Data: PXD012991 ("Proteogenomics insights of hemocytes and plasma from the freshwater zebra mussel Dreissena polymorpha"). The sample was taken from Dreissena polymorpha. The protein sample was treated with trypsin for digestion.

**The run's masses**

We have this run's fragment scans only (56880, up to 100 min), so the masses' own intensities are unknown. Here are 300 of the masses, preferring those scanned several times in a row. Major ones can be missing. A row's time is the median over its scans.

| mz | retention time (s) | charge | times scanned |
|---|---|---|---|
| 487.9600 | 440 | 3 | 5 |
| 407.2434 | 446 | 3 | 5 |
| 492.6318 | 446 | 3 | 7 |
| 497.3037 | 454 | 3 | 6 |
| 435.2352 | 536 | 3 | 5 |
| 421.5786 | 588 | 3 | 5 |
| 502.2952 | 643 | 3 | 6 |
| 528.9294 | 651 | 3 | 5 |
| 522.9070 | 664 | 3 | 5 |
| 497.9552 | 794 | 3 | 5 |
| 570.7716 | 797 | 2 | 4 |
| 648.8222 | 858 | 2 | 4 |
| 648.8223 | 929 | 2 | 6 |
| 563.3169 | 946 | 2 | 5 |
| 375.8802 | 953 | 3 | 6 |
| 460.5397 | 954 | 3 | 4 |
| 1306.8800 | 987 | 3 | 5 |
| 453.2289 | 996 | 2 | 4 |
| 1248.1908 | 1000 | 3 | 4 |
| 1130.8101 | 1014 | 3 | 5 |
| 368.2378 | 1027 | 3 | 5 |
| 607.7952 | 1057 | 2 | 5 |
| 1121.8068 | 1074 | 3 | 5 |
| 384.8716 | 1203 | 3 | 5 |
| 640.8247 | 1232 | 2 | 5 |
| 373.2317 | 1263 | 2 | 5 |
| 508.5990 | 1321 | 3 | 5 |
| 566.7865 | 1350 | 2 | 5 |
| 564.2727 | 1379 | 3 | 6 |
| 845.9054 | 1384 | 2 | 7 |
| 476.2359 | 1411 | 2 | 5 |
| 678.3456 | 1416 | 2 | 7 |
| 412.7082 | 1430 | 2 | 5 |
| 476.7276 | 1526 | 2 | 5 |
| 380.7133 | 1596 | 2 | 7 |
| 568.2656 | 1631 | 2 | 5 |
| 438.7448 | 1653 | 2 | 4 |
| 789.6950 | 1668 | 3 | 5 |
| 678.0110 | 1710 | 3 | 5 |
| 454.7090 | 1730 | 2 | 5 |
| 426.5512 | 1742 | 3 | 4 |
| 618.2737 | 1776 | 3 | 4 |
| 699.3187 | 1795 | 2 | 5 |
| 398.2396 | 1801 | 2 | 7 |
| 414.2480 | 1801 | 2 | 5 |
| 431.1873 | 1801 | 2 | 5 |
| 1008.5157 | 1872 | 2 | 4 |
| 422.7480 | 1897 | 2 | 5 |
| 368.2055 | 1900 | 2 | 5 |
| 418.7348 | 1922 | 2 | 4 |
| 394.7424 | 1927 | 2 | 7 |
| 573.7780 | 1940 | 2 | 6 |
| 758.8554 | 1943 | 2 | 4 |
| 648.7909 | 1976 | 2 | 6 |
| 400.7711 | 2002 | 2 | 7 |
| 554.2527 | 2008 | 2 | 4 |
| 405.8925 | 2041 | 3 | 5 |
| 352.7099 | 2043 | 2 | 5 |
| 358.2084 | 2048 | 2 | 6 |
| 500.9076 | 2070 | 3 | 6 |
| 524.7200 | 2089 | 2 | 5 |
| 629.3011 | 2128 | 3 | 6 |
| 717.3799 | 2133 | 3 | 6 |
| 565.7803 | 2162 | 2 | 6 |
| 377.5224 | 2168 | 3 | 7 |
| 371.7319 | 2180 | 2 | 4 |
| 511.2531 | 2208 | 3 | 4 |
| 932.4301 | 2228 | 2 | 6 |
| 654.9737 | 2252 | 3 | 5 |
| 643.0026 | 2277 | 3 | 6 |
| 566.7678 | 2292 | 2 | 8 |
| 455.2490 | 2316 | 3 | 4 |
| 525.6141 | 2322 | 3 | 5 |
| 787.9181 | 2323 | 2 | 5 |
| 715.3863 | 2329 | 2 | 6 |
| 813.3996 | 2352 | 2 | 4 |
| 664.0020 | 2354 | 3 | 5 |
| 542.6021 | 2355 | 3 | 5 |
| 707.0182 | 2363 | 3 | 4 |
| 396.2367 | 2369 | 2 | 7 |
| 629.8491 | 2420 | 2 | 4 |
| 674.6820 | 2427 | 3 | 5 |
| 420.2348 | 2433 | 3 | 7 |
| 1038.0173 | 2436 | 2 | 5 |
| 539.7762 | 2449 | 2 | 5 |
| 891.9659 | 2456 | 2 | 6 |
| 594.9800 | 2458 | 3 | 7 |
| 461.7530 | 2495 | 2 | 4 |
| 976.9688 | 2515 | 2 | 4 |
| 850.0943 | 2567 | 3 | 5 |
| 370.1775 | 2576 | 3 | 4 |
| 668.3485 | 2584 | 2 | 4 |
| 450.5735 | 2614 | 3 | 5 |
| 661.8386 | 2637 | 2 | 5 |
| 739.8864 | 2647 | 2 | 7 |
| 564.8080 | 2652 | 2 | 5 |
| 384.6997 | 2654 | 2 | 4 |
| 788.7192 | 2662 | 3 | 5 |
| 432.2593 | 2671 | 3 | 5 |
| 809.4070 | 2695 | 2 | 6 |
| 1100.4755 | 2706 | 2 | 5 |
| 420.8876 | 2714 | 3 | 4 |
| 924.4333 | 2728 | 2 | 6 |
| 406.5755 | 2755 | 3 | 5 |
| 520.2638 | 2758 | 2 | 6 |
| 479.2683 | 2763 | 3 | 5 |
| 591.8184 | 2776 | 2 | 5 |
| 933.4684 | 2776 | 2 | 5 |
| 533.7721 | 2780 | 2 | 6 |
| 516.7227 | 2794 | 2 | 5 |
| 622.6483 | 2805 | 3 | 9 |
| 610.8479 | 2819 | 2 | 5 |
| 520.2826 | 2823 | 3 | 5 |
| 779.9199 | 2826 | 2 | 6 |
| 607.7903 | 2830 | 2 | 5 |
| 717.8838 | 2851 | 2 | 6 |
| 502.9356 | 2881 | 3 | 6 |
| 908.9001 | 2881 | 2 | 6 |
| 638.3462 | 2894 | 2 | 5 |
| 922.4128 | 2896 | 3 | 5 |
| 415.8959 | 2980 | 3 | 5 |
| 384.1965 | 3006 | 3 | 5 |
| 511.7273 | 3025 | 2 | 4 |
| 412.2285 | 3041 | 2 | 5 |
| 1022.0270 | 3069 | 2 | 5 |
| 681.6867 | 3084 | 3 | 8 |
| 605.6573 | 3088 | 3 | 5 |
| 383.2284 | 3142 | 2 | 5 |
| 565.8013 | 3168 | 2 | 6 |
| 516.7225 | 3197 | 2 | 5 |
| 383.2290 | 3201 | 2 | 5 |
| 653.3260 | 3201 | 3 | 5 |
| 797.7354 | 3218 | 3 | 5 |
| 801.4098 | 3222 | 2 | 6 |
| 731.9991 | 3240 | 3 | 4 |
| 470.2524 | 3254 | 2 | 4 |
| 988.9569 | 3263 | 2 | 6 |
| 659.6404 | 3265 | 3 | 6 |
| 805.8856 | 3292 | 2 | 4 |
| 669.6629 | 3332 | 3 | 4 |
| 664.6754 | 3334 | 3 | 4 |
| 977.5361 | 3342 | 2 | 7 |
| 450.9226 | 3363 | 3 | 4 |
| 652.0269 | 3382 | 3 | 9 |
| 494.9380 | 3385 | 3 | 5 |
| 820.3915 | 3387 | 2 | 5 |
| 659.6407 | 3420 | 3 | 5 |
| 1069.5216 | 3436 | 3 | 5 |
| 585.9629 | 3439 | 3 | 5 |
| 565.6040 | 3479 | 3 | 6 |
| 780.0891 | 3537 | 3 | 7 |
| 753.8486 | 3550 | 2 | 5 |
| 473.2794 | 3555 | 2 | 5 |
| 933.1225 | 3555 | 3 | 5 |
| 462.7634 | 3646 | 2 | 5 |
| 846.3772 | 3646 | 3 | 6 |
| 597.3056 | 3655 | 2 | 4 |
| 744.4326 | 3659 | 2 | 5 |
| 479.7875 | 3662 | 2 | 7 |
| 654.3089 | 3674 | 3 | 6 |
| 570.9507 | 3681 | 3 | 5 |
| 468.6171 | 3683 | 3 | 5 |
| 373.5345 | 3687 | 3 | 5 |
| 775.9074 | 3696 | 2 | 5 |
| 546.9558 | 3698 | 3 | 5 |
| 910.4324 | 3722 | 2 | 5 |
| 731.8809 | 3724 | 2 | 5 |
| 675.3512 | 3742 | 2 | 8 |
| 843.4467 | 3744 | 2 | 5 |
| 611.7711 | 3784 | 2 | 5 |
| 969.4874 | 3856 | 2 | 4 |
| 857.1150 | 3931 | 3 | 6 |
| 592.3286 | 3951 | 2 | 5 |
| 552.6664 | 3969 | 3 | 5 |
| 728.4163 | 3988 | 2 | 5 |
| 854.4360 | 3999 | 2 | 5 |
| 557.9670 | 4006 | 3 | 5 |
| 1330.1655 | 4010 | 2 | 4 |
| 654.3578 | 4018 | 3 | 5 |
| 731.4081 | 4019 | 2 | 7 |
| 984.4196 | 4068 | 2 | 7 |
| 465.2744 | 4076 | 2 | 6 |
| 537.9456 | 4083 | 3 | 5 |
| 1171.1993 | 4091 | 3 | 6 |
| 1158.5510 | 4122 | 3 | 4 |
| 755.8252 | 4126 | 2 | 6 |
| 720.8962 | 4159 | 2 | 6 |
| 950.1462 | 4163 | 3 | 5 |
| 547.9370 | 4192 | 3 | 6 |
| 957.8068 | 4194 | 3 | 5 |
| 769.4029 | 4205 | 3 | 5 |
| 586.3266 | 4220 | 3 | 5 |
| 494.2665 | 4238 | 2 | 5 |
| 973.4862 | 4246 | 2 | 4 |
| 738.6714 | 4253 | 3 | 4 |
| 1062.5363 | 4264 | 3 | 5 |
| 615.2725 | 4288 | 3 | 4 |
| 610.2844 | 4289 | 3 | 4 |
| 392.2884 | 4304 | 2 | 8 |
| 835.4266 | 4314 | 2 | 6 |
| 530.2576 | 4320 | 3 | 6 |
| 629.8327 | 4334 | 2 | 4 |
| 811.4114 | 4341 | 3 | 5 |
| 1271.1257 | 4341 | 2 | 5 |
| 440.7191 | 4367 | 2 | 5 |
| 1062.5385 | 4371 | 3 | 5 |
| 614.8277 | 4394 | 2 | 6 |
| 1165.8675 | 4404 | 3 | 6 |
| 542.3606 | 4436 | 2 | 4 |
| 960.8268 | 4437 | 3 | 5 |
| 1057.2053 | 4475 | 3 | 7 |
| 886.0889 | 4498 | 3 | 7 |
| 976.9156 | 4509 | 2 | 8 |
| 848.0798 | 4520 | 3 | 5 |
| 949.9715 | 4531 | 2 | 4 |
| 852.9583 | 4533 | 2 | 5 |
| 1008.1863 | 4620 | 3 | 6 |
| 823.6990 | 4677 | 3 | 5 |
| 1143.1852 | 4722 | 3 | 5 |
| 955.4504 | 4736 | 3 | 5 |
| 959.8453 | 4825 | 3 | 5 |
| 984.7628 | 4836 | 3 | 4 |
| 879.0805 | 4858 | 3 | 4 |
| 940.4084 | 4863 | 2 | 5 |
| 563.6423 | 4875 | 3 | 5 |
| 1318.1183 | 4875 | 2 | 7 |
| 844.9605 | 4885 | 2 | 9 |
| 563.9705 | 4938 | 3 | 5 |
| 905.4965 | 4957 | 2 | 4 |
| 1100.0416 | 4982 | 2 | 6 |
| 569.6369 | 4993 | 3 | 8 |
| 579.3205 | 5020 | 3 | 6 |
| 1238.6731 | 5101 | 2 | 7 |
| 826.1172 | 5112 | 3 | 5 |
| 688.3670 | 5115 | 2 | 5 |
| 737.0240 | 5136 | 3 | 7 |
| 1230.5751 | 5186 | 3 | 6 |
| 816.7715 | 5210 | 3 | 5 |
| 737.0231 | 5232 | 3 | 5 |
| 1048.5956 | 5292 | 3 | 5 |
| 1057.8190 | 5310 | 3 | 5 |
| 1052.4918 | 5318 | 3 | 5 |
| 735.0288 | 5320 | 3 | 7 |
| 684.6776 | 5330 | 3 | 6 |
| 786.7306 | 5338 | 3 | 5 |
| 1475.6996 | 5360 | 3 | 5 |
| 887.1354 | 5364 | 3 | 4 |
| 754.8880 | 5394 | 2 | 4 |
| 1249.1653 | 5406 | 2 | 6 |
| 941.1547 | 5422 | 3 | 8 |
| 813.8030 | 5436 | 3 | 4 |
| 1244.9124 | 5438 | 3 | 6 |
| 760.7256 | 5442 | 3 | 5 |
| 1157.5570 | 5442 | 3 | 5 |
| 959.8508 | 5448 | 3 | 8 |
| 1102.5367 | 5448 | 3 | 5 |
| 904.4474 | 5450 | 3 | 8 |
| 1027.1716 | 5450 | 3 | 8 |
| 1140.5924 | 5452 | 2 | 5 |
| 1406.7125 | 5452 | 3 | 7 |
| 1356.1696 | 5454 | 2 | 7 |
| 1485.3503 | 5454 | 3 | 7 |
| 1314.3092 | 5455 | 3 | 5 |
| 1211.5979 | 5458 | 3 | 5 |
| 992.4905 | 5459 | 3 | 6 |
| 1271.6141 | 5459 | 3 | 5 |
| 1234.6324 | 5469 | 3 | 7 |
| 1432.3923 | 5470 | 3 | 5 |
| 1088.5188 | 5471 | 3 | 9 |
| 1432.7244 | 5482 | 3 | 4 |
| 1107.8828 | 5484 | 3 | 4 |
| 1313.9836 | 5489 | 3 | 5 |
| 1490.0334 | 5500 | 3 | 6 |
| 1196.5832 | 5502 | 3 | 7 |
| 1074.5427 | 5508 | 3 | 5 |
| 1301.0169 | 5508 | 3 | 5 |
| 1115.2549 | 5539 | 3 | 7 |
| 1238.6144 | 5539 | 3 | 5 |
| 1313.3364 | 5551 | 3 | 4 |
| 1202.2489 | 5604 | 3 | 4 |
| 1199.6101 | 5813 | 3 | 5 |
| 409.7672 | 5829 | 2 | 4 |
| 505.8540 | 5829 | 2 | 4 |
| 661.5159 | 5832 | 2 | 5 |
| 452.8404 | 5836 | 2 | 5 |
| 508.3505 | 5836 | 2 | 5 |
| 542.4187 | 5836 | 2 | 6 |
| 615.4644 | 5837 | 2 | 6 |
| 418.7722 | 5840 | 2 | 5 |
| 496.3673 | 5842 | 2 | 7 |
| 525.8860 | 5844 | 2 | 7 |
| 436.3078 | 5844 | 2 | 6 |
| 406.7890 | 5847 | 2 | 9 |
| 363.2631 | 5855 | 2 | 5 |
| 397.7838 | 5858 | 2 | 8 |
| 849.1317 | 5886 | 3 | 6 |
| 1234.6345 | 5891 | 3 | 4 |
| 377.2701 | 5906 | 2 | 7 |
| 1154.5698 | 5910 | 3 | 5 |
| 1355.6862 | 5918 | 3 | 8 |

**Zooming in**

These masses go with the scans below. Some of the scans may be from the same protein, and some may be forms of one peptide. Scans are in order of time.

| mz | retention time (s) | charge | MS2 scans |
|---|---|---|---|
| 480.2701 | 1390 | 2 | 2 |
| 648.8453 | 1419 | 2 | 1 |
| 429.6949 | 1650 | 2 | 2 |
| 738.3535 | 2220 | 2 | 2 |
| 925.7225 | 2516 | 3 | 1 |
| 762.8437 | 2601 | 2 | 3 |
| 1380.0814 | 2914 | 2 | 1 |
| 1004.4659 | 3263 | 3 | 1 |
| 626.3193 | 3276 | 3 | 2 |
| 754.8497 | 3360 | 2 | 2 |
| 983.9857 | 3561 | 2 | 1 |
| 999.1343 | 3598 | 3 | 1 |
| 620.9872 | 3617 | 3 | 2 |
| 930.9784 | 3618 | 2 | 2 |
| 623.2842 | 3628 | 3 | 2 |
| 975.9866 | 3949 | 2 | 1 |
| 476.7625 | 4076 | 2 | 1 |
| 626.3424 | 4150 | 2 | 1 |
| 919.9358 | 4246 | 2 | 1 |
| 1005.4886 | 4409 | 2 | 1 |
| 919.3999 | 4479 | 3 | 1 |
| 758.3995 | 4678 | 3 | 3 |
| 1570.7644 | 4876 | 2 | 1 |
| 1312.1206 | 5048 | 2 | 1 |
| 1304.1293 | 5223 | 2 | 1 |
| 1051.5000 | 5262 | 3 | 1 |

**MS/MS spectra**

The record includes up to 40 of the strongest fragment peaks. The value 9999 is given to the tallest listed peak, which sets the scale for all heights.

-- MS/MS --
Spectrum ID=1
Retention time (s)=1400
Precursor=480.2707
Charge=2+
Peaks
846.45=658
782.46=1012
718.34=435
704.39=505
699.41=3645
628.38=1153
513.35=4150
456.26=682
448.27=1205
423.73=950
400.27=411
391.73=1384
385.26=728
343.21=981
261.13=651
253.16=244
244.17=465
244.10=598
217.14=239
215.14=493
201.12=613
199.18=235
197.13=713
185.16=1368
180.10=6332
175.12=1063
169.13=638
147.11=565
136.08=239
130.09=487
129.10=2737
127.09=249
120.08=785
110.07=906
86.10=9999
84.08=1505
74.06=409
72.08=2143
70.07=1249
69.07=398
Ions assigned:
m/z 147.11: y1
m/z 244.17: y2
m/z 400.27: y3
m/z 513.35: y4
m/z 628.38: y5
m/z 699.41: y6
m/z 846.45: y7
m/z 423.73: y7^2
m/z 261.13: b2
m/z 129.10: y1-H2O
m/z 130.09: y1-NH3
m/z 391.73: y7-CH4SO^2
m/z 197.13: b2-CH4SO
m/z 448.27: prec-CH4SO^2
m/z 456.26: internal-ADLR
m/z 70.07: P immonium
m/z 84.08: K-NH3 immonium
m/z 86.10: L/I immonium
Candidates, best first:
1. IM[Oxidation]ADLRPK (confidence 99%)
Source protein: Alpha-2-macroglobulin (DPMN_107739, A0A9D4K7I7)

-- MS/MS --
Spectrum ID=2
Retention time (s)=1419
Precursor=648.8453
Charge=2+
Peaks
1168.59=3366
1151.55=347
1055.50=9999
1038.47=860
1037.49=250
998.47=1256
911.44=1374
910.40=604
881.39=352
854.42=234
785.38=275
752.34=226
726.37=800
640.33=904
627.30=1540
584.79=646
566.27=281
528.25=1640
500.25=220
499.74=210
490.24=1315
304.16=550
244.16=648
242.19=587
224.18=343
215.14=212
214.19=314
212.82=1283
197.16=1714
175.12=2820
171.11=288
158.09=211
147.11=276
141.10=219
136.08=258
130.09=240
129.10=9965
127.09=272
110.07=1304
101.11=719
Ions assigned:
m/z 175.12: y1
m/z 304.16: y2
m/z 490.24: y3
m/z 627.30: y4
m/z 726.37: y5
m/z 854.42: y6
m/z 911.44: y7
m/z 998.47: y8
m/z 499.74: y8^2
m/z 1055.50: y9
m/z 528.25: y9^2
m/z 1168.59: y10
m/z 584.79: y10^2
m/z 242.19: b2
m/z 158.09: y1-NH3
m/z 1037.49: y9-H2O
m/z 1038.47: y9-NH3
m/z 1151.55: y10-NH3
m/z 224.18: b2-H2O
m/z 101.11: a1
m/z 214.19: a2
m/z 640.33: prec-NH3^2
m/z 171.11: internal-IG
m/z 110.07: H immonium
m/z 500.25: y8^2 iso1
Candidates, best first:
1. KIGSGQVHWER (confidence 99%)
Source protein: Alpha-2-macroglobulin (DPMN_107739, A0A9D4K7I7)

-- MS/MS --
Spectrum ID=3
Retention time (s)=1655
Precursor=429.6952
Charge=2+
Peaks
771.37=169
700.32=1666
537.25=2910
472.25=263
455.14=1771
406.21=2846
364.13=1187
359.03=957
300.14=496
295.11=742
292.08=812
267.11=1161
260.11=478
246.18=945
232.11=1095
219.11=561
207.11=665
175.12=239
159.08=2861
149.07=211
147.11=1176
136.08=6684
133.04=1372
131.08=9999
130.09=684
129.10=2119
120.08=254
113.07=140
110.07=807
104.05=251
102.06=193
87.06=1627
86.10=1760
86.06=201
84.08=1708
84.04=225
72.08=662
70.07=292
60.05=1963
Ions assigned:
m/z 147.11: y1
m/z 246.18: y2
m/z 406.21: y3
m/z 537.25: y4
m/z 700.32: y5
m/z 159.08: b2
m/z 129.10: y1-H2O
m/z 130.09: y1-NH3
m/z 60.05: a1
m/z 131.08: a2
m/z 232.11: internal-C[Carbamidomethyl]V-CO
m/z 260.11: internal-C[Carbamidomethyl]V
m/z 267.11: internal-YM-CO
m/z 292.08: internal-MC[Carbamidomethyl]
m/z 295.11: internal-YM
m/z 455.14: internal-YMC[Carbamidomethyl]
m/z 72.08: V immonium
m/z 84.08: K-NH3 immonium
m/z 104.05: M immonium
m/z 133.04: C(cam) immonium
m/z 136.08: Y immonium
Candidates, best first:
1. SAYMC[Carbamidomethyl]VK (confidence 99%)
Source protein: Alpha-2-macroglobulin (DPMN_107739, A0A9D4K7I7)

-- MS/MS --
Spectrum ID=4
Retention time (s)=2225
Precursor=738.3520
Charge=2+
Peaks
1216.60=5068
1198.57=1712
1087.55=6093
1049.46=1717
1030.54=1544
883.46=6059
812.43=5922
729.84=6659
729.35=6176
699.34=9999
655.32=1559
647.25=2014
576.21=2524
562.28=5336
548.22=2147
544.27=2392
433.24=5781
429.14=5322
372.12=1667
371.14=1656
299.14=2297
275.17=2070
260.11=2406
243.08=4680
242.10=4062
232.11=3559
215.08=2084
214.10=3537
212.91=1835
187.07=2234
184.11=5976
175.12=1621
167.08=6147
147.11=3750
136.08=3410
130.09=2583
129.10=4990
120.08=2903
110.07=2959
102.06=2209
Ions assigned:
m/z 147.11: y1
m/z 275.17: y3
m/z 433.24: y5
m/z 562.28: y6
m/z 699.34: y7
m/z 812.43: y8
m/z 883.46: y9
m/z 1030.54: y10
m/z 1087.55: y11
m/z 544.27: y11^2
m/z 1216.60: y12
m/z 260.11: b2
m/z 129.10: y1-H2O
m/z 130.09: y1-NH3
m/z 242.10: b2-H2O
m/z 243.08: b2-NH3
m/z 371.14: b3-H2O
m/z 372.12: b3-NH3
m/z 429.14: b4-NH3
m/z 576.21: b5-NH3
m/z 647.25: b6-NH3
m/z 232.11: a2
m/z 729.35: prec-H2O^2
m/z 729.84: prec-NH3^2
m/z 187.07: internal-EG
m/z 102.06: E immonium
m/z 110.07: H immonium
m/z 120.08: F immonium
Candidates, best first:
1. QMEGFALHEGTGAK (confidence 99%)
Source protein: Alpha-2-macroglobulin (DPMN_107739, A0A9D4K7I7)

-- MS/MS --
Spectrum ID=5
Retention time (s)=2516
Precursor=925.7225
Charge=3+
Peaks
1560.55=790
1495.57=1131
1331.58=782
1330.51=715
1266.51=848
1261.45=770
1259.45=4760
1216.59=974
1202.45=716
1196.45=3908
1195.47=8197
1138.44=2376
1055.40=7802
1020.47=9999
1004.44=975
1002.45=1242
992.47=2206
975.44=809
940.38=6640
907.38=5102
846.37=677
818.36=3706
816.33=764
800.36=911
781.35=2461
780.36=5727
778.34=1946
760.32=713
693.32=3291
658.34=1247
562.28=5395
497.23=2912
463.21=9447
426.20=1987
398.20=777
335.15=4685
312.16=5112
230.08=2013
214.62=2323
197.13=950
Ions assigned:
m/z 335.15: y2
m/z 463.21: y3
m/z 562.28: y4
m/z 693.32: y5
m/z 780.36: y6
m/z 940.38: y7
m/z 1055.40: y8
m/z 1202.45: y9
m/z 1259.45: y10
m/z 1330.51: y11
m/z 778.34: b7
m/z 907.38: b8
m/z 1020.47: b9
m/z 1216.59: b11
m/z 1138.44: y9-CH4SO
m/z 1195.47: y10-CH4SO
m/z 1495.57: y13-CH4SO
m/z 760.32: b7-H2O
m/z 1002.45: b9-H2O
m/z 992.47: a9
m/z 197.13: internal-PV
m/z 230.08: internal-DN
m/z 312.16: internal-PVD
m/z 426.20: internal-PVDN
m/z 497.23: internal-PVDNA
Candidates, best first:
1. TTC[Carbamidomethyl]GTKEEIPVDNAGM[Oxidation]DC[Carbamidomethyl]SMVQC[Carbamidomethyl]R (confidence 99%)
Source protein: Alpha-2-macroglobulin (DPMN_107739, A0A9D4K7I7)

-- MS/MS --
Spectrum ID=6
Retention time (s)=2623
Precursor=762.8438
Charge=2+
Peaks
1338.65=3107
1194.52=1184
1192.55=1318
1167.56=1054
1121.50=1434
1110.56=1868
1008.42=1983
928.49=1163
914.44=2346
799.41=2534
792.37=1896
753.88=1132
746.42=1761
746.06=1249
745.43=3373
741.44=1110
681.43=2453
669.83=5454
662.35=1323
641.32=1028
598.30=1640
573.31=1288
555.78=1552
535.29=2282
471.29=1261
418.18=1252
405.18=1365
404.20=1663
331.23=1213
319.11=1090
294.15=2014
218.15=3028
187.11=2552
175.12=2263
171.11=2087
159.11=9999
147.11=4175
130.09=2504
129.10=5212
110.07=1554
Ions assigned:
m/z 147.11: y1
m/z 294.15: y2
m/z 535.29: y4
m/z 745.43: y6
m/z 171.11: b2
m/z 129.10: y1-H2O
m/z 130.09: y1-NH3
m/z 404.20: y3-H2O
m/z 405.18: y3-NH3
m/z 471.29: y4-CH4SO
m/z 681.43: y6-CH4SO
m/z 928.49: y8-CH4SO
Candidates, best first:
1. LGSDC[Carbamidomethyl]SC[Carbamidomethyl]PILQM[Oxidation]K (confidence 90%)
Source protein: Alpha-2-macroglobulin (DPMN_107739, A0A9D4K7I7)
Likely also present: SVGGGGPVDHMAELAK/2 at m/z 762.88, with b2 187.11, y2 218.15, y3 331.23, y6 662.35, y7 799.41, y8 914.44, y10 1110.56, b13 1194.52, y14 1338.65

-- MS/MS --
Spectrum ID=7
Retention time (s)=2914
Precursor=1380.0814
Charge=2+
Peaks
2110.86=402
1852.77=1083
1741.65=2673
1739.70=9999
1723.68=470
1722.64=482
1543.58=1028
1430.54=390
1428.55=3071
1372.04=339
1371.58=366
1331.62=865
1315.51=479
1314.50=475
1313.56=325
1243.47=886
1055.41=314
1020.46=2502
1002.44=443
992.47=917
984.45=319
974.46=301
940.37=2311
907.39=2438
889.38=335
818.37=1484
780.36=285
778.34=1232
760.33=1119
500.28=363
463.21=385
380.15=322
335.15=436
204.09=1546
Relative to scan 5, the neutral mass is about 16.00 Da lighter. The peaks in common include scan 5's b7, b8, b9, y2, y3, y6, y7 and y8. Shifted by that mass: that scan's y10 to 1243.47, y11 to 1314.50.
Ions assigned:
m/z 335.15: y2
m/z 463.21: y3
m/z 780.36: y6
m/z 940.37: y7
m/z 1055.41: y8
m/z 1243.47: y10
m/z 1314.50: y11
m/z 1428.55: y12
m/z 1543.58: y13
m/z 1739.70: y15
m/z 1852.77: y16
m/z 2110.86: y18
m/z 778.34: b7
m/z 907.39: b8
m/z 1020.46: b9
m/z 1331.62: b12
m/z 1722.64: y15-NH3
m/z 760.33: b7-H2O
m/z 889.38: b8-H2O
m/z 1002.44: b9-H2O
m/z 992.47: a9
m/z 1371.58: prec-NH3^2
m/z 500.28: internal-KEEI
m/z 1315.51: y11 iso1
Candidates, best first:
1. TTC[Carbamidomethyl]GTKEEIPVDNAGMDC[Carbamidomethyl]SMVQC[Carbamidomethyl]R (confidence 99%)
Source protein: Alpha-2-macroglobulin (DPMN_107739, A0A9D4K7I7)

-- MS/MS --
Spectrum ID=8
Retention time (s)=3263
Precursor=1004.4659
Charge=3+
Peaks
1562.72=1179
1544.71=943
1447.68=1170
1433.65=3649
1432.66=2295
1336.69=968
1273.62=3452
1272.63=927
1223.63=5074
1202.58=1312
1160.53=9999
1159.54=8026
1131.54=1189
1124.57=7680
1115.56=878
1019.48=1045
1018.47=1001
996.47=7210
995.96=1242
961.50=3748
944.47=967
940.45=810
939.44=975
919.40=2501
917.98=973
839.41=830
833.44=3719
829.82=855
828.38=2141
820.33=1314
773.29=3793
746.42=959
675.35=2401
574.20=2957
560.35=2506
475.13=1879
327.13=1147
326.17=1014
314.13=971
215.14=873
Ions assigned:
m/z 560.35: y5
m/z 746.42: y7
m/z 833.44: y8
m/z 961.50: y9
m/z 1124.57: y10
m/z 1223.63: y11
m/z 944.47: y9-NH3
m/z 1433.65: y27-NH3^2
m/z 829.82: b16-NH3^2
m/z 314.13: internal-TPD
m/z 327.13: internal-PDN
Candidates, best first:
1. QDGGGEHM[Oxidation]FSVTPDNSLVYQSADLKGSR (confidence 60%)
Source protein: Alpha-2-macroglobulin (DPMN_107739, A0A9D4K7I7), if the peptide is right

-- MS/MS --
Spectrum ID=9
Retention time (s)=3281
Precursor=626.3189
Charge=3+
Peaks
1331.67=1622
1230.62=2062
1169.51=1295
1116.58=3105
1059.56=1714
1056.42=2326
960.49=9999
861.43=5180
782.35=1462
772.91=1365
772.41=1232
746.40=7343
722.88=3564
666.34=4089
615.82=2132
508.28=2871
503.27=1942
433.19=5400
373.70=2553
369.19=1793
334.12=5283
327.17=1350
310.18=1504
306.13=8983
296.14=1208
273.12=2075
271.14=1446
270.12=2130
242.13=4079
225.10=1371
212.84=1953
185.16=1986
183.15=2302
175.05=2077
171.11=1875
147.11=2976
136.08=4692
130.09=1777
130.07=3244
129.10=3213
Ions assigned:
m/z 147.11: y1
m/z 503.27: y4
m/z 746.40: y6
m/z 373.70: y6^2
m/z 861.43: y7
m/z 960.49: y8
m/z 1059.56: y9
m/z 1116.58: y10
m/z 1230.62: y11
m/z 615.82: y11^2
m/z 1331.67: y12
m/z 666.34: y12^2
m/z 722.88: y13^2
m/z 772.41: y14^2
m/z 334.12: b2
m/z 433.19: b3
m/z 129.10: y1-H2O
m/z 130.09: y1-NH3
m/z 270.12: b2-CH4SO
m/z 369.19: b3-CH4SO
m/z 306.13: a2
m/z 271.14: internal-NGV
m/z 273.12: internal-TNG
m/z 772.91: y14^2 iso1
Candidates, best first:
1. M[Oxidation]WVLTNGVVDSRPC[Carbamidomethyl]VK (confidence 99%)
Source protein: Alpha-2-macroglobulin (DPMN_107739, A0A9D4K7I7)

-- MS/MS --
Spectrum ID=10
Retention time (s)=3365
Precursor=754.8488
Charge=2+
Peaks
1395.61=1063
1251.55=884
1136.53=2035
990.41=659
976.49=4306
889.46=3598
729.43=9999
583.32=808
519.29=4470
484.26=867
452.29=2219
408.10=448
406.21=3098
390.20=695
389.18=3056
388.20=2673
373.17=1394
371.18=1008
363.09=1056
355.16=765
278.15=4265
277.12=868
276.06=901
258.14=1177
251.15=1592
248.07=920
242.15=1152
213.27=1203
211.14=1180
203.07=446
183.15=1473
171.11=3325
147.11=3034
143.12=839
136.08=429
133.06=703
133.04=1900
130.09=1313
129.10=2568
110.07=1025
Compared with scan 6, this peptide measures about 15.99 Da lighter. Shared peaks include that scan's b2 and y1. Shifted by that mass: that scan's y2 to 278.15, y4 to 519.29, y6 to 729.43.
Ions assigned:
m/z 147.11: y1
m/z 278.15: y2
m/z 406.21: y3
m/z 519.29: y4
m/z 729.43: y6
m/z 889.46: y7
m/z 976.49: y8
m/z 1136.53: y9
m/z 1251.55: y10
m/z 1395.61: y12
m/z 171.11: b2
m/z 258.14: b3
m/z 373.17: b4
m/z 990.41: b9
m/z 129.10: y1-H2O
m/z 130.09: y1-NH3
m/z 388.20: y3-H2O
m/z 389.18: y3-NH3
m/z 355.16: b4-H2O
m/z 143.12: a2
m/z 183.15: internal-PI-CO
m/z 203.07: internal-SD
m/z 211.14: internal-PI
m/z 242.15: internal-LQ
m/z 248.07: internal-C[Carbamidomethyl]S
m/z 276.06: internal-DC[Carbamidomethyl]
m/z 363.09: internal-SDC[Carbamidomethyl]
m/z 371.18: internal-C[Carbamidomethyl]PI
m/z 408.10: internal-C[Carbamidomethyl]SC[Carbamidomethyl]
m/z 452.29: internal-PILQ
m/z 484.26: internal-C[Carbamidomethyl]PIL
m/z 133.04: C(cam) immonium
Candidates, best first:
1. LGSDC[Carbamidomethyl]SC[Carbamidomethyl]PILQMK (confidence 99%)
Source protein: Alpha-2-macroglobulin (DPMN_107739, A0A9D4K7I7)

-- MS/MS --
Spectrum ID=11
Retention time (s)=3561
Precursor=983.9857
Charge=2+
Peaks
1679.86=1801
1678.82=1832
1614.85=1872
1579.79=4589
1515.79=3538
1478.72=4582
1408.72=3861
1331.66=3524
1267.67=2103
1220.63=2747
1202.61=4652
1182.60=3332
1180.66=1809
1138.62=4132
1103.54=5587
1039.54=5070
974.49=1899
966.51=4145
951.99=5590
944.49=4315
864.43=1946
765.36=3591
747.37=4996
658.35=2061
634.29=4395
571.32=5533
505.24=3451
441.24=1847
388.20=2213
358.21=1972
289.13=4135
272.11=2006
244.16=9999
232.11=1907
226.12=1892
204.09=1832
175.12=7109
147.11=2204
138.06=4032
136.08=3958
Ions assigned:
m/z 147.11: y1
m/z 244.16: y2
m/z 358.21: y3
m/z 505.24: y4
m/z 634.29: y5
m/z 747.37: y6
m/z 974.49: y8
m/z 1103.54: y9
m/z 1202.61: y10
m/z 1331.66: y11
m/z 1478.72: y12
m/z 1579.79: y13
m/z 1678.82: y14
m/z 289.13: b2
m/z 388.20: b3
m/z 765.36: b6
m/z 864.43: b7
m/z 441.24: y4-CH4SO
m/z 1039.54: y9-CH4SO
m/z 1138.62: y10-CH4SO
m/z 272.11: b2-NH3
m/z 658.35: b11-H2O^2
m/z 951.99: prec-CH4SO^2
Candidates, best first:
1. KC[Carbamidomethyl]VTFEVEQVIEM[Oxidation]NPK (confidence 99%)
Source protein: Alpha-2-macroglobulin (DPMN_107739, A0A9D4K7I7)

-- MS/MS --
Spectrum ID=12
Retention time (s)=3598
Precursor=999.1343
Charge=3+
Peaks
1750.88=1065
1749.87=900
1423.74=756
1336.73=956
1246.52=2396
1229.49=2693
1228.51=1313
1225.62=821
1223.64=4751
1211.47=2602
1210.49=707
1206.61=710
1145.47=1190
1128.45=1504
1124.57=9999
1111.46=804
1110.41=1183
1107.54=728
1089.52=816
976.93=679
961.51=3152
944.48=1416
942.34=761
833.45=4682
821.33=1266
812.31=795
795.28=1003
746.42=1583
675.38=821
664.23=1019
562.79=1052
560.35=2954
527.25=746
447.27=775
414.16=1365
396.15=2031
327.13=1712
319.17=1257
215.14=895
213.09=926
Ions assigned:
m/z 319.17: y3
m/z 447.27: y4
m/z 560.35: y5
m/z 675.38: y6
m/z 746.42: y7
m/z 833.45: y8
m/z 961.51: y9
m/z 1124.57: y10
m/z 562.79: y10^2
m/z 1223.64: y11
m/z 1336.73: y12
m/z 1423.74: y13
m/z 1749.87: y16
m/z 1145.47: b11
m/z 1246.52: b12
m/z 944.48: y9-NH3
m/z 1107.54: y10-NH3
m/z 1206.61: y11-NH3
m/z 664.23: b7-NH3
m/z 795.28: b8-NH3
m/z 942.34: b9-NH3
m/z 1128.45: b11-NH3
m/z 1228.51: b12-H2O
m/z 1229.49: b12-NH3
m/z 821.33: b16-H2O^2
m/z 213.09: internal-PD
m/z 327.13: internal-PDN
m/z 414.16: internal-PDNS
m/z 527.25: internal-PDNSL
m/z 1750.88: y16 iso1
Candidates, best first:
1. QDGGGEHMFSVTPDNSLVYQSADLKGSR (confidence 99%)
Source protein: Alpha-2-macroglobulin (DPMN_107739, A0A9D4K7I7)

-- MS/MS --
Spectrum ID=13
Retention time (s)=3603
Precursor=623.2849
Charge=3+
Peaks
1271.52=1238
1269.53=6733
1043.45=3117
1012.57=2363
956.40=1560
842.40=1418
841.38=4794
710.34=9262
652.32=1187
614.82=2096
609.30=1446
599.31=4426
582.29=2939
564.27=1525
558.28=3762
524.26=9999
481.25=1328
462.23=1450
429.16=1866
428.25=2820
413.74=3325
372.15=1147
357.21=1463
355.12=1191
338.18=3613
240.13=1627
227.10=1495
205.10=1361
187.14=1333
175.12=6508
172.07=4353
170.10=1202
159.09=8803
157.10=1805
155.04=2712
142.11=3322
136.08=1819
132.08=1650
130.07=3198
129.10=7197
Ions assigned:
m/z 175.12: y1
m/z 338.18: y2
m/z 524.26: y3
m/z 710.34: y4
m/z 841.38: y5
m/z 956.40: y6
m/z 1043.45: y7
m/z 1269.53: y9
m/z 172.07: b2
m/z 372.15: b4
m/z 599.31: b6
m/z 155.04: b2-NH3
m/z 355.12: b4-NH3
m/z 582.29: b6-NH3
m/z 227.10: internal-PE
m/z 357.21: internal-EKV
m/z 428.25: internal-AEKV
m/z 429.16: internal-PESD
m/z 136.08: Y immonium
m/z 159.09: W immonium
Candidates, best first:
1. GNAEKVPESDMWWYR (confidence 99%)
Source protein: Alpha-2-macroglobulin (DPMN_107739, A0A9D4K7I7)

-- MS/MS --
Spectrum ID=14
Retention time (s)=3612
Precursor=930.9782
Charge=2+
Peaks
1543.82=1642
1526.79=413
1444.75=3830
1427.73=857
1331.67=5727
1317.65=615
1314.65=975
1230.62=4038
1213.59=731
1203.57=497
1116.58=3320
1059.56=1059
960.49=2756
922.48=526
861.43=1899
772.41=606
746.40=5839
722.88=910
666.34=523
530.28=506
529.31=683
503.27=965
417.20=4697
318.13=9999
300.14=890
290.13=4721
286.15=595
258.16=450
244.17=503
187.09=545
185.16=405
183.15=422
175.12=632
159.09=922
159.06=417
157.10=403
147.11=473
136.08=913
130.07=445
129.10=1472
Compared with scan 9, this peptide measures about 15.99 Da lighter. Shared peaks include that scan's y8, y9, y10, y11, y12, y12^2, y13^2 and y14^2. Moved by the same mass: that scan's b2 to 318.13, b3 to 417.20.
Ions assigned:
m/z 147.11: y1
m/z 503.27: y4
m/z 746.40: y6
m/z 861.43: y7
m/z 960.49: y8
m/z 1059.56: y9
m/z 1116.58: y10
m/z 1230.62: y11
m/z 1331.67: y12
m/z 666.34: y12^2
m/z 1444.75: y13
m/z 722.88: y13^2
m/z 1543.82: y14
m/z 772.41: y14^2
m/z 318.13: b2
m/z 417.20: b3
m/z 530.28: b4
m/z 129.10: y1-H2O
m/z 1213.59: y11-NH3
m/z 1314.65: y12-NH3
m/z 1427.73: y13-NH3
m/z 1526.79: y14-NH3
m/z 290.13: a2
m/z 157.10: internal-GV
m/z 258.16: internal-WV-CO
m/z 286.15: internal-WV
m/z 159.09: W immonium
Candidates, best first:
1. MWVLTNGVVDSRPC[Carbamidomethyl]VK (confidence 99%)
Source protein: Alpha-2-macroglobulin (DPMN_107739, A0A9D4K7I7)

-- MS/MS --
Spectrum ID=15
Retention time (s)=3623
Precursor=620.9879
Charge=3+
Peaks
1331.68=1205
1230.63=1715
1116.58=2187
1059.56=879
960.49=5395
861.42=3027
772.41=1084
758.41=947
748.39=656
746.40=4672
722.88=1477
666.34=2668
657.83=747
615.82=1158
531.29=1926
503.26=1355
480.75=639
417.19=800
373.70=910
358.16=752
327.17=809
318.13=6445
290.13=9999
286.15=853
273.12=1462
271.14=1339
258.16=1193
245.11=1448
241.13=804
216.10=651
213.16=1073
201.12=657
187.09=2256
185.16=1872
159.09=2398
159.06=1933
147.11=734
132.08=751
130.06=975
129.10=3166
Same neutral mass as scan 14, in a different charge state and at about the same time. Shared peaks include scan 14's y8, y9, y10, y11, y12, y12^2, y13^2 and y14^2.
Ions assigned:
m/z 147.11: y1
m/z 503.26: y4
m/z 746.40: y6
m/z 373.70: y6^2
m/z 861.42: y7
m/z 960.49: y8
m/z 480.75: y8^2
m/z 1059.56: y9
m/z 1116.58: y10
m/z 1230.63: y11
m/z 615.82: y11^2
m/z 1331.68: y12
m/z 666.34: y12^2
m/z 722.88: y13^2
m/z 772.41: y14^2
m/z 318.13: b2
m/z 417.19: b3
m/z 129.10: y1-H2O
m/z 657.83: y12-NH3^2
m/z 290.13: a2
m/z 185.16: internal-VL-CO
m/z 213.16: internal-VL
m/z 216.10: internal-TN
m/z 258.16: internal-WV-CO
m/z 271.14: internal-NGV
m/z 286.15: internal-WV
m/z 159.09: W immonium
Candidates, best first:
1. MWVLTNGVVDSRPC[Carbamidomethyl]VK (confidence 99%)
Source protein: Alpha-2-macroglobulin (DPMN_107739, A0A9D4K7I7)

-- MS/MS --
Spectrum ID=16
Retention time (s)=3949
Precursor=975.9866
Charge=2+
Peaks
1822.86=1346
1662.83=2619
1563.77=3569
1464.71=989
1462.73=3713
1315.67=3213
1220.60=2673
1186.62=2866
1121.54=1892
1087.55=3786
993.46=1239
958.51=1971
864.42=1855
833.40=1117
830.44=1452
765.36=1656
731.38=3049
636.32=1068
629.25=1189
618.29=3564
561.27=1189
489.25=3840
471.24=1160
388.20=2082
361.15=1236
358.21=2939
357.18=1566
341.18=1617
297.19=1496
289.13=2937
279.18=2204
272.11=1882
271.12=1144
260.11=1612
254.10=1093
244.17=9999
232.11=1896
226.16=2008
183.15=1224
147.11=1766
Relative to scan 11, the neutral mass is about 16.00 Da lighter. Recurring here: scan 11's b2, b3, b6, b7, y1, y2 and y3. Moved by the same mass: that scan's y5 to 618.29, y6 to 731.38, y8 to 958.51, y9 to 1087.55, y10 to 1186.62.
Ions assigned:
m/z 147.11: y1
m/z 244.17: y2
m/z 358.21: y3
m/z 618.29: y5
m/z 731.38: y6
m/z 830.44: y7
m/z 958.51: y8
m/z 1087.55: y9
m/z 1186.62: y10
m/z 1315.67: y11
m/z 1563.77: y13
m/z 1662.83: y14
m/z 1822.86: y15
m/z 289.13: b2
m/z 388.20: b3
m/z 489.25: b4
m/z 636.32: b5
m/z 765.36: b6
m/z 864.42: b7
m/z 993.46: b8
m/z 1121.54: b9
m/z 561.27: b9^2
m/z 1220.60: b10
m/z 1462.73: b12
m/z 226.16: y2-H2O
m/z 341.18: y3-NH3
m/z 271.12: b2-H2O
m/z 272.11: b2-NH3
m/z 471.24: b4-H2O
m/z 232.11: internal-C[Carbamidomethyl]V-CO
m/z 260.11: internal-C[Carbamidomethyl]V
m/z 357.18: internal-VEQ
m/z 361.15: internal-C[Carbamidomethyl]VT
Candidates, best first:
1. KC[Carbamidomethyl]VTFEVEQVIEMNPK (confidence 99%)
Source protein: Alpha-2-macroglobulin (DPMN_107739, A0A9D4K7I7)

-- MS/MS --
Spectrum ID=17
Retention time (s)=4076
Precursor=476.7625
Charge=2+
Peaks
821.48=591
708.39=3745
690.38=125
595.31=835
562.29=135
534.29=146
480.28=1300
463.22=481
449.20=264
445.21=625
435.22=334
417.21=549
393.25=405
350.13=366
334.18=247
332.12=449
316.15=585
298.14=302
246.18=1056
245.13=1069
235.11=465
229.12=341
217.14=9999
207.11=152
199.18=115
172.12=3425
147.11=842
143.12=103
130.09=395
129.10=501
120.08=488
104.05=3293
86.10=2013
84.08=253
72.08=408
Ions assigned:
m/z 147.11: y1
m/z 246.18: y2
m/z 393.25: y3
m/z 480.28: y4
m/z 595.31: y5
m/z 708.39: y6
m/z 821.48: y7
m/z 245.13: b2
m/z 129.10: y1-H2O
m/z 130.09: y1-NH3
m/z 690.38: y6-H2O
m/z 217.14: a2
m/z 207.11: internal-SF-CO
m/z 229.12: internal-LD
m/z 235.11: internal-SF
m/z 298.14: internal-LDS-H2O
m/z 316.15: internal-LDS
m/z 332.12: internal-DSF-H2O
m/z 334.18: internal-SFV
m/z 350.13: internal-DSF
m/z 449.20: internal-DSFV
m/z 463.22: internal-LDSF
m/z 72.08: V immonium
m/z 84.08: K-NH3 immonium
m/z 86.10: L/I immonium
m/z 104.05: M immonium
m/z 120.08: F immonium
Candidates, best first:
1. MILDSFVK (confidence 99%)
Source protein: Alpha-2-macroglobulin (DPMN_107739, A0A9D4K7I7)

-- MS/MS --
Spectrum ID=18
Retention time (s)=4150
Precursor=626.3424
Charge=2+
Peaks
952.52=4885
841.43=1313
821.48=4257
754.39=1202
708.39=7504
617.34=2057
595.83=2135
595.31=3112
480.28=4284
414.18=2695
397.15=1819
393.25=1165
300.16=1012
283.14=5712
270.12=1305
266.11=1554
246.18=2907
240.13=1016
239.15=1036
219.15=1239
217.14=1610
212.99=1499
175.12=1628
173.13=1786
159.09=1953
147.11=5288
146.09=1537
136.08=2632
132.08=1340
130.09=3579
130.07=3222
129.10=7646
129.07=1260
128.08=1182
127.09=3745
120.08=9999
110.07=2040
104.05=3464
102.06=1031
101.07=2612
Compared with scan 17, this peptide measures about 299.16 Da heavier. Recurring here: that scan's y1, y2, y3, y4, y5, y6 and y7.
Ions assigned:
m/z 147.11: y1
m/z 246.18: y2
m/z 393.25: y3
m/z 480.28: y4
m/z 595.31: y5
m/z 708.39: y6
m/z 821.48: y7
m/z 952.52: y8
m/z 300.16: b2
m/z 129.10: y1-H2O
m/z 130.09: y1-NH3
m/z 283.14: b2-NH3
m/z 414.18: b3-NH3
m/z 754.39: b6-H2O
m/z 841.43: b7-H2O
m/z 101.07: a1
m/z 617.34: prec-H2O^2
m/z 104.05: M immonium
m/z 120.08: F immonium
Candidates, best first:
1. QK[Carbamyl]MILDSFVK (confidence 85%)
Source protein: Alpha-2-macroglobulin (DPMN_107739, A0A9D4K7I7)

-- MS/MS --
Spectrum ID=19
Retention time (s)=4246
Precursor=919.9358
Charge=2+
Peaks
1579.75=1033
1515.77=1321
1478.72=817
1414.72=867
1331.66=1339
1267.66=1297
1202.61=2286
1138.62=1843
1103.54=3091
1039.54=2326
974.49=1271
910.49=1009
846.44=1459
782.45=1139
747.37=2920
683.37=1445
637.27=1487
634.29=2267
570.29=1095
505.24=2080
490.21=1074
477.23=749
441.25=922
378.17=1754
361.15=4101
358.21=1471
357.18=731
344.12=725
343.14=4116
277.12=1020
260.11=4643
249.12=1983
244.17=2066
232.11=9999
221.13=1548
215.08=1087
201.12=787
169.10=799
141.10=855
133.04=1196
Against scan 11, the neutral mass is about 128.10 Da lighter. The peaks in common include scan 11's y5, y6, y8, y9, y10, y11, y12 and y13. Moved by the same mass: scan 11's b3 to 260.11 (b2 here), b6 to 637.27 (b5 here).
Ions assigned:
m/z 244.17: y2
m/z 358.21: y3
m/z 505.24: y4
m/z 634.29: y5
m/z 747.37: y6
m/z 846.44: y7
m/z 974.49: y8
m/z 1103.54: y9
m/z 1202.61: y10
m/z 1331.66: y11
m/z 1478.72: y12
m/z 1579.75: y13
m/z 260.11: b2
m/z 361.15: b3
m/z 637.27: b5
m/z 441.25: y4-CH4SO
m/z 570.29: y5-CH4SO
m/z 683.37: y6-CH4SO
m/z 910.49: y8-CH4SO
m/z 1039.54: y9-CH4SO
m/z 1138.62: y10-CH4SO
m/z 1267.66: y11-CH4SO
m/z 1414.72: y12-CH4SO
m/z 1515.77: y13-CH4SO
m/z 343.14: b3-H2O
m/z 490.21: b4-H2O
m/z 133.04: a1
m/z 232.11: a2
m/z 201.12: internal-VT
m/z 221.13: internal-TF-CO
m/z 249.12: internal-TF
m/z 277.12: internal-FE
m/z 357.18: internal-VEQ
m/z 378.17: internal-TFE
m/z 477.23: internal-VTFE
Candidates, best first:
1. C[Carbamidomethyl]VTFEVEQVIEM[Oxidation]NPK (confidence 99%)
Source protein: Alpha-2-macroglobulin (DPMN_107739, A0A9D4K7I7)

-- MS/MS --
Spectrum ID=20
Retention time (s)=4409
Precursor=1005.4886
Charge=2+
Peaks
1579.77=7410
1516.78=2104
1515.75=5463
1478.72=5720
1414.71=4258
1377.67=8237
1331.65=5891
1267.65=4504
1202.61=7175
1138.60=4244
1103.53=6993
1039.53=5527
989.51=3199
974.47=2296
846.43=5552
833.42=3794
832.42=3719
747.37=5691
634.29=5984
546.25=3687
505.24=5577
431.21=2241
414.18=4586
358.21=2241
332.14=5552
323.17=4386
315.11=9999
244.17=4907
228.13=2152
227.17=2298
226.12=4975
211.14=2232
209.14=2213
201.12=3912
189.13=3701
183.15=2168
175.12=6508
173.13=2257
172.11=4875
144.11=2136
Relative to scan 11, this peptide measures about 43.01 Da heavier. The peaks in common include scan 11's y4, y5, y6, y9, y10, y11, y12 and y13. Shifted by that mass: that scan's b2 to 332.14, b3 to 431.21.
Ions assigned:
m/z 244.17: y2
m/z 358.21: y3
m/z 505.24: y4
m/z 634.29: y5
m/z 747.37: y6
m/z 846.43: y7
m/z 1103.53: y9
m/z 1202.61: y10
m/z 1331.65: y11
m/z 1478.72: y12
m/z 1579.77: y13
m/z 332.14: b2
m/z 431.21: b3
m/z 1138.60: y10-CH4SO
m/z 1267.65: y11-CH4SO
m/z 1414.71: y12-CH4SO
m/z 315.11: b2-NH3
m/z 414.18: b3-NH3
m/z 144.11: a1
m/z 173.13: internal-VT-CO
m/z 201.12: internal-VT
m/z 228.13: internal-QV
Candidates, best first:
1. K[Carbamyl]C[Carbamidomethyl]VTFEVEQVIEM[Oxidation]NPK (confidence 70%)
2. [Carbamyl]-KC[Carbamidomethyl]VTFEVEQVIEM[Oxidation]NPK (confidence 15%)
Too few site-determining ions to place the modification firmly.
Source protein: Alpha-2-macroglobulin (DPMN_107739, A0A9D4K7I7)

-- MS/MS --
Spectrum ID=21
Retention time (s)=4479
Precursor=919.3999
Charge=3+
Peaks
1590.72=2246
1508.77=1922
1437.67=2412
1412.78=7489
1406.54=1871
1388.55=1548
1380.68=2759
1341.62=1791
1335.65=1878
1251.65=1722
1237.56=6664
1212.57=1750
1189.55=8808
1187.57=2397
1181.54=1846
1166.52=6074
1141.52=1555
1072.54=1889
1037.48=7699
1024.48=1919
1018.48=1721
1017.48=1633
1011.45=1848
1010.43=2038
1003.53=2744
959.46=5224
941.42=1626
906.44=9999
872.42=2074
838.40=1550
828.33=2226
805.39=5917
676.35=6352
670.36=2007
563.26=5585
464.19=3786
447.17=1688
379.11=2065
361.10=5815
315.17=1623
Ions assigned:
m/z 464.19: y3
m/z 563.26: y4
m/z 676.35: y5
m/z 805.39: y6
m/z 906.44: y7
m/z 1037.48: y8
m/z 1166.52: y9
m/z 1237.56: y10
m/z 1437.67: y12
m/z 1017.48: y17^2
m/z 1189.55: y20^2
m/z 379.11: b3
m/z 1406.54: b12
m/z 447.17: y3-NH3
m/z 361.10: b3-H2O
m/z 1388.55: b12-H2O
Candidates, best first:
1. MSC[Carbamidomethyl]PSC[Carbamidomethyl]PDRDISIAEMTELVC[Carbamidomethyl]ER (confidence 99%)
Source protein: Alpha-2-macroglobulin (DPMN_107739, A0A9D4K7I7)

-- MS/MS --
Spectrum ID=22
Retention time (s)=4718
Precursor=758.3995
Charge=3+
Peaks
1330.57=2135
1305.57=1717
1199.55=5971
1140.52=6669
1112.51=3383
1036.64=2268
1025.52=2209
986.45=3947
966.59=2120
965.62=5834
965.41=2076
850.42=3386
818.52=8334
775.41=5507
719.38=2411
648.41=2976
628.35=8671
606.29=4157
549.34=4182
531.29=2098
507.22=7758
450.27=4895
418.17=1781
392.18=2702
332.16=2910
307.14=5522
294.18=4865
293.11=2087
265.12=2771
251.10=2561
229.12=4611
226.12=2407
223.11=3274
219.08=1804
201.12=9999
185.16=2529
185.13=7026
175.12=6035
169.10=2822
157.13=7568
Ions assigned:
m/z 294.18: y2
m/z 450.27: y4
m/z 549.34: y5
m/z 648.41: y6
m/z 818.52: y8
m/z 251.10: b2
m/z 986.45: b8
m/z 1140.52: b10
m/z 332.16: b3-H2O
m/z 223.11: a2
m/z 226.12: internal-GPA
Candidates, best first:
1. YSVYKTEDPGPAFGLVVGVFK (confidence 90%)
Source protein: Alpha-2-macroglobulin (DPMN_107739, A0A9D4K7I7)

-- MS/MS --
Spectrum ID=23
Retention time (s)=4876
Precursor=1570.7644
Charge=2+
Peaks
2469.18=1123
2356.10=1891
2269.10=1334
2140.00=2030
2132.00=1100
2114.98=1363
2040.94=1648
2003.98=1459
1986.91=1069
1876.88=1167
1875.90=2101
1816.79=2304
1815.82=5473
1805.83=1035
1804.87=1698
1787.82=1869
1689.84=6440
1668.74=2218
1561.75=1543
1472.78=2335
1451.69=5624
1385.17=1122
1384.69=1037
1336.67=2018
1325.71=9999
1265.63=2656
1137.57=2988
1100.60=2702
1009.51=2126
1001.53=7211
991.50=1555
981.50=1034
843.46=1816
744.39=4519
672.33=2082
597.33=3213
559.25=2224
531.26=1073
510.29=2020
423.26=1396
Ions assigned:
m/z 423.26: y3
m/z 510.29: y4
m/z 597.33: y5
m/z 744.39: y6
m/z 843.46: y7
m/z 1001.53: y9
m/z 1100.60: y10
m/z 1325.71: y12
m/z 1472.78: y13
m/z 1689.84: y15
m/z 1804.87: y16
m/z 1875.90: y17
m/z 2003.98: y18
m/z 2132.00: y19
m/z 2269.10: y20
m/z 2356.10: y21
m/z 2469.18: y22
m/z 1384.69: y24^2
m/z 559.25: b5
m/z 672.33: b6
m/z 1009.51: b9
m/z 1137.57: b10
m/z 1265.63: b11
m/z 1336.67: b12
m/z 1451.69: b13
m/z 1668.74: b15
m/z 1815.82: b16
m/z 2040.94: b18
m/z 2140.00: b19
m/z 1787.82: y16-NH3
m/z 1986.91: y18-NH3
m/z 2114.98: y19-NH3
m/z 991.50: b9-H2O
m/z 531.26: a5
m/z 1561.75: prec-H2O^2
Candidates, best first:
1. ISGDWILSHQQADGC[Carbamidomethyl]FPQVGTVFSSYLK (confidence 99%)
Source protein: Alpha-2-macroglobulin (DPMN_107739, A0A9D4K7I7)

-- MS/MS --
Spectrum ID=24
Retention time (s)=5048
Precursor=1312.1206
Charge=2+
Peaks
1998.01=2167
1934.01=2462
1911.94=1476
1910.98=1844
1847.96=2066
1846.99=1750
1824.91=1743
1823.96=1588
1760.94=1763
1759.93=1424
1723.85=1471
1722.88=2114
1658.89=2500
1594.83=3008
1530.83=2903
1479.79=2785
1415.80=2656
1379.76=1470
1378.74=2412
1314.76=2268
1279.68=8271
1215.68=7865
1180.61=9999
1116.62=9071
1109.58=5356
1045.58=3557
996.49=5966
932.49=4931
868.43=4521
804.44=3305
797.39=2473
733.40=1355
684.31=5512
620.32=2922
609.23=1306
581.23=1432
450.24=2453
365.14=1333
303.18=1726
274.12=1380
Ions assigned:
m/z 303.18: y3
m/z 450.24: y4
m/z 684.31: y6
m/z 797.39: y7
m/z 868.43: y8
m/z 996.49: y9
m/z 1109.58: y10
m/z 1180.61: y11
m/z 1279.68: y12
m/z 1378.74: y13
m/z 1479.79: y14
m/z 1594.83: y15
m/z 1722.88: y16
m/z 1998.01: y19
m/z 365.14: b3
m/z 620.32: y6-CH4SO
m/z 733.40: y7-CH4SO
m/z 804.44: y8-CH4SO
m/z 932.49: y9-CH4SO
m/z 1045.58: y10-CH4SO
m/z 1116.62: y11-CH4SO
m/z 1215.68: y12-CH4SO
m/z 1415.80: y14-CH4SO
m/z 1530.83: y15-CH4SO
m/z 1658.89: y16-CH4SO
m/z 1759.93: y17-CH4SO
m/z 609.23: b6-NH3
m/z 1760.94: y17-CH4SO iso1
Candidates, best first:
1. NSYGGFSSTQDTVVALQALSM[Oxidation]FGAR (confidence 99%)
Source protein: Alpha-2-macroglobulin (DPMN_107739, A0A9D4K7I7)

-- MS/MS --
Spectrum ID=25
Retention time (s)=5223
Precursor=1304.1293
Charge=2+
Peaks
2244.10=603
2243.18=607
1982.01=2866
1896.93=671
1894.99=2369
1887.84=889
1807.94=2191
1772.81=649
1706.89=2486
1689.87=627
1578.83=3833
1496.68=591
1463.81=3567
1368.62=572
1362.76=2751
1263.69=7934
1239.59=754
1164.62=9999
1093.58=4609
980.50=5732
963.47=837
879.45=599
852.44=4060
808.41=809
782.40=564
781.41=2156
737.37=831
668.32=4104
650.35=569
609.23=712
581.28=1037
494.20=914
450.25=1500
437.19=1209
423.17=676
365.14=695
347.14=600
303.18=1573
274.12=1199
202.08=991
Relative to scan 24, the neutral mass is about 15.98 Da lighter. Shared peaks include that scan's b3, y3 and y4. Moved by the same mass: scan 24's y6 to 668.32, y7 to 781.41, y8 to 852.44, y9 to 980.50, y10 to 1093.58.
Ions assigned:
m/z 303.18: y3
m/z 450.25: y4
m/z 581.28: y5
m/z 668.32: y6
m/z 781.41: y7
m/z 852.44: y8
m/z 980.50: y9
m/z 1093.58: y10
m/z 1164.62: y11
m/z 1263.69: y12
m/z 1362.76: y13
m/z 1463.81: y14
m/z 1578.83: y15
m/z 1706.89: y16
m/z 1807.94: y17
m/z 1894.99: y18
m/z 1982.01: y19
m/z 202.08: b2
m/z 365.14: b3
m/z 963.47: y9-NH3
m/z 1689.87: y16-NH3
m/z 347.14: b3-H2O
m/z 609.23: b6-NH3
m/z 423.17: internal-SMFG
Candidates, best first:
1. NSYGGFSSTQDTVVALQALSMFGAR (confidence 99%)
Source protein: Alpha-2-macroglobulin (DPMN_107739, A0A9D4K7I7)
Likely also present: LC[Carbamidomethyl]YVALDFEQEMQTAASSSSLEK/2 at m/z 1304.10, with b2 274.12, b3 437.19, y7 737.37, y8 808.41, y12 1239.59, b11 1368.62, y16 1772.81, y17 1887.84

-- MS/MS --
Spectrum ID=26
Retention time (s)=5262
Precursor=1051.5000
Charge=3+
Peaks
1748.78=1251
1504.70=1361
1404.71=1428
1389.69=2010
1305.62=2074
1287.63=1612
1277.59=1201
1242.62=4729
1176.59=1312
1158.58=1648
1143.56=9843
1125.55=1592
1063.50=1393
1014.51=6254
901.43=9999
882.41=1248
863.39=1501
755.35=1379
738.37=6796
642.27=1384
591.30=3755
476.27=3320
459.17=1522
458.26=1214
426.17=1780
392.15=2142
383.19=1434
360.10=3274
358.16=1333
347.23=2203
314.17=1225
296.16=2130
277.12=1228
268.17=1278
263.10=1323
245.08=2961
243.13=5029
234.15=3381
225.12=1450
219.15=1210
Ions assigned:
m/z 234.15: y2
m/z 347.23: y3
m/z 476.27: y4
m/z 591.30: y5
m/z 738.37: y6
m/z 1014.51: y8
m/z 1143.56: y9
m/z 1242.62: y10
m/z 1389.69: y11
m/z 1504.70: y12
m/z 1748.78: y14
m/z 243.13: b2
m/z 314.17: b3
m/z 901.43: b9
m/z 1176.59: b11
m/z 1305.62: b12
m/z 1404.71: b13
m/z 882.41: b16^2
m/z 458.26: y4-H2O
m/z 1125.55: y9-H2O
m/z 225.12: b2-H2O
m/z 296.16: b3-H2O
m/z 383.19: b4-H2O
m/z 642.27: b7-H2O
m/z 755.35: b8-H2O
m/z 1158.58: b11-H2O
m/z 1287.63: b12-H2O
m/z 245.08: internal-DE
m/z 263.10: internal-DF
m/z 277.12: internal-FE
m/z 358.16: internal-DEL
m/z 360.10: internal-DED
m/z 392.15: internal-EDF
m/z 426.17: internal-YFD
m/z 459.17: internal-VDED
Candidates, best first:
1. ELASSGDIQKFEVDEDFVELYFDELSK (confidence 99%)
Source protein: Alpha-2-macroglobulin (DPMN_107739, A0A9D4K7I7)

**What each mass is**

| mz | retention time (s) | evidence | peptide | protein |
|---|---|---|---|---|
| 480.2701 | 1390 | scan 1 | IM[Oxidation]ADLRPK | Alpha-2-macroglobulin (A0A9D4K7I7) |
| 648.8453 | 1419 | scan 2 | KIGSGQVHWER | Alpha-2-macroglobulin (A0A9D4K7I7) |
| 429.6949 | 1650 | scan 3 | SAYMC[Carbamidomethyl]VK | Alpha-2-macroglobulin (A0A9D4K7I7) |
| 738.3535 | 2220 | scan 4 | QMEGFALHEGTGAK | Alpha-2-macroglobulin (A0A9D4K7I7) |
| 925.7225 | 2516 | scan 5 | TTC[Carbamidomethyl]GTKEEIPVDNAGM[Oxidation]DC[Carbamidomethyl]SMVQC[Carbamidomethyl]R | Alpha-2-macroglobulin (A0A9D4K7I7) |
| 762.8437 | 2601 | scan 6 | LGSDC[Carbamidomethyl]SC[Carbamidomethyl]PILQM[Oxidation]K | Alpha-2-macroglobulin (A0A9D4K7I7) |
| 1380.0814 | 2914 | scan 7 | TTC[Carbamidomethyl]GTKEEIPVDNAGMDC[Carbamidomethyl]SMVQC[Carbamidomethyl]R | Alpha-2-macroglobulin (A0A9D4K7I7) |
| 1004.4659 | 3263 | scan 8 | QDGGGEHM[Oxidation]FSVTPDNSLVYQSADLKGSR (uncertain) | Alpha-2-macroglobulin (A0A9D4K7I7), if the peptide is right |
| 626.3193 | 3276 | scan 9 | M[Oxidation]WVLTNGVVDSRPC[Carbamidomethyl]VK | Alpha-2-macroglobulin (A0A9D4K7I7) |
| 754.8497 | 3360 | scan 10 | LGSDC[Carbamidomethyl]SC[Carbamidomethyl]PILQMK | Alpha-2-macroglobulin (A0A9D4K7I7) |
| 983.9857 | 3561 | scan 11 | KC[Carbamidomethyl]VTFEVEQVIEM[Oxidation]NPK | Alpha-2-macroglobulin (A0A9D4K7I7) |
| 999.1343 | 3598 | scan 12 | QDGGGEHMFSVTPDNSLVYQSADLKGSR | Alpha-2-macroglobulin (A0A9D4K7I7) |
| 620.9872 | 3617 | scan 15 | MWVLTNGVVDSRPC[Carbamidomethyl]VK | Alpha-2-macroglobulin (A0A9D4K7I7) |
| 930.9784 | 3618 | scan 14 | MWVLTNGVVDSRPC[Carbamidomethyl]VK | Alpha-2-macroglobulin (A0A9D4K7I7) |
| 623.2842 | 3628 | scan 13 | GNAEKVPESDMWWYR | Alpha-2-macroglobulin (A0A9D4K7I7) |
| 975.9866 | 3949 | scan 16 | KC[Carbamidomethyl]VTFEVEQVIEMNPK | Alpha-2-macroglobulin (A0A9D4K7I7) |
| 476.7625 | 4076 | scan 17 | MILDSFVK | Alpha-2-macroglobulin (A0A9D4K7I7) |
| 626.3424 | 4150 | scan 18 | QK[Carbamyl]MILDSFVK | Alpha-2-macroglobulin (A0A9D4K7I7) |
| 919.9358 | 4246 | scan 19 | C[Carbamidomethyl]VTFEVEQVIEM[Oxidation]NPK | Alpha-2-macroglobulin (A0A9D4K7I7) |
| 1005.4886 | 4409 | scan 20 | K[Carbamyl]C[Carbamidomethyl]VTFEVEQVIEM[Oxidation]NPK (site uncertain) | Alpha-2-macroglobulin (A0A9D4K7I7) |
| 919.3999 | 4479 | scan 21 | MSC[Carbamidomethyl]PSC[Carbamidomethyl]PDRDISIAEMTELVC[Carbamidomethyl]ER | Alpha-2-macroglobulin (A0A9D4K7I7) |
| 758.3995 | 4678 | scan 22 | YSVYKTEDPGPAFGLVVGVFK | Alpha-2-macroglobulin (A0A9D4K7I7) |
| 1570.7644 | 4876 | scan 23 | ISGDWILSHQQADGC[Carbamidomethyl]FPQVGTVFSSYLK | Alpha-2-macroglobulin (A0A9D4K7I7) |
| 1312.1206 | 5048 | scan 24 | NSYGGFSSTQDTVVALQALSM[Oxidation]FGAR | Alpha-2-macroglobulin (A0A9D4K7I7) |
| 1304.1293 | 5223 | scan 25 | NSYGGFSSTQDTVVALQALSMFGAR | Alpha-2-macroglobulin (A0A9D4K7I7) |
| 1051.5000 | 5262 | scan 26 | ELASSGDIQKFEVDEDFVELYFDELSK | Alpha-2-macroglobulin (A0A9D4K7I7) |

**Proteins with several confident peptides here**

- Scans 1, 2, 3, 4, 5, 6, 7, 9, 10, 11, 12, 13, 14, 15, 16, 17, 18, 19, 20, 21, 22, 23, 24, 25 and 26: 18 peptides of Alpha-2-macroglobulin (DPMN_107739, A0A9D4K7I7). These scans cover residues 811-826, 974-987, 1061-1067, 1211-1238, 1319-1344, 1382-1406, 1420-1447, 1467-1487, 1534-1560, 1563-1578, 1602-1625, 1637-1659, 1679-1696 and 1699-1711 of its 1786 residues. Scan 8 may belong here too.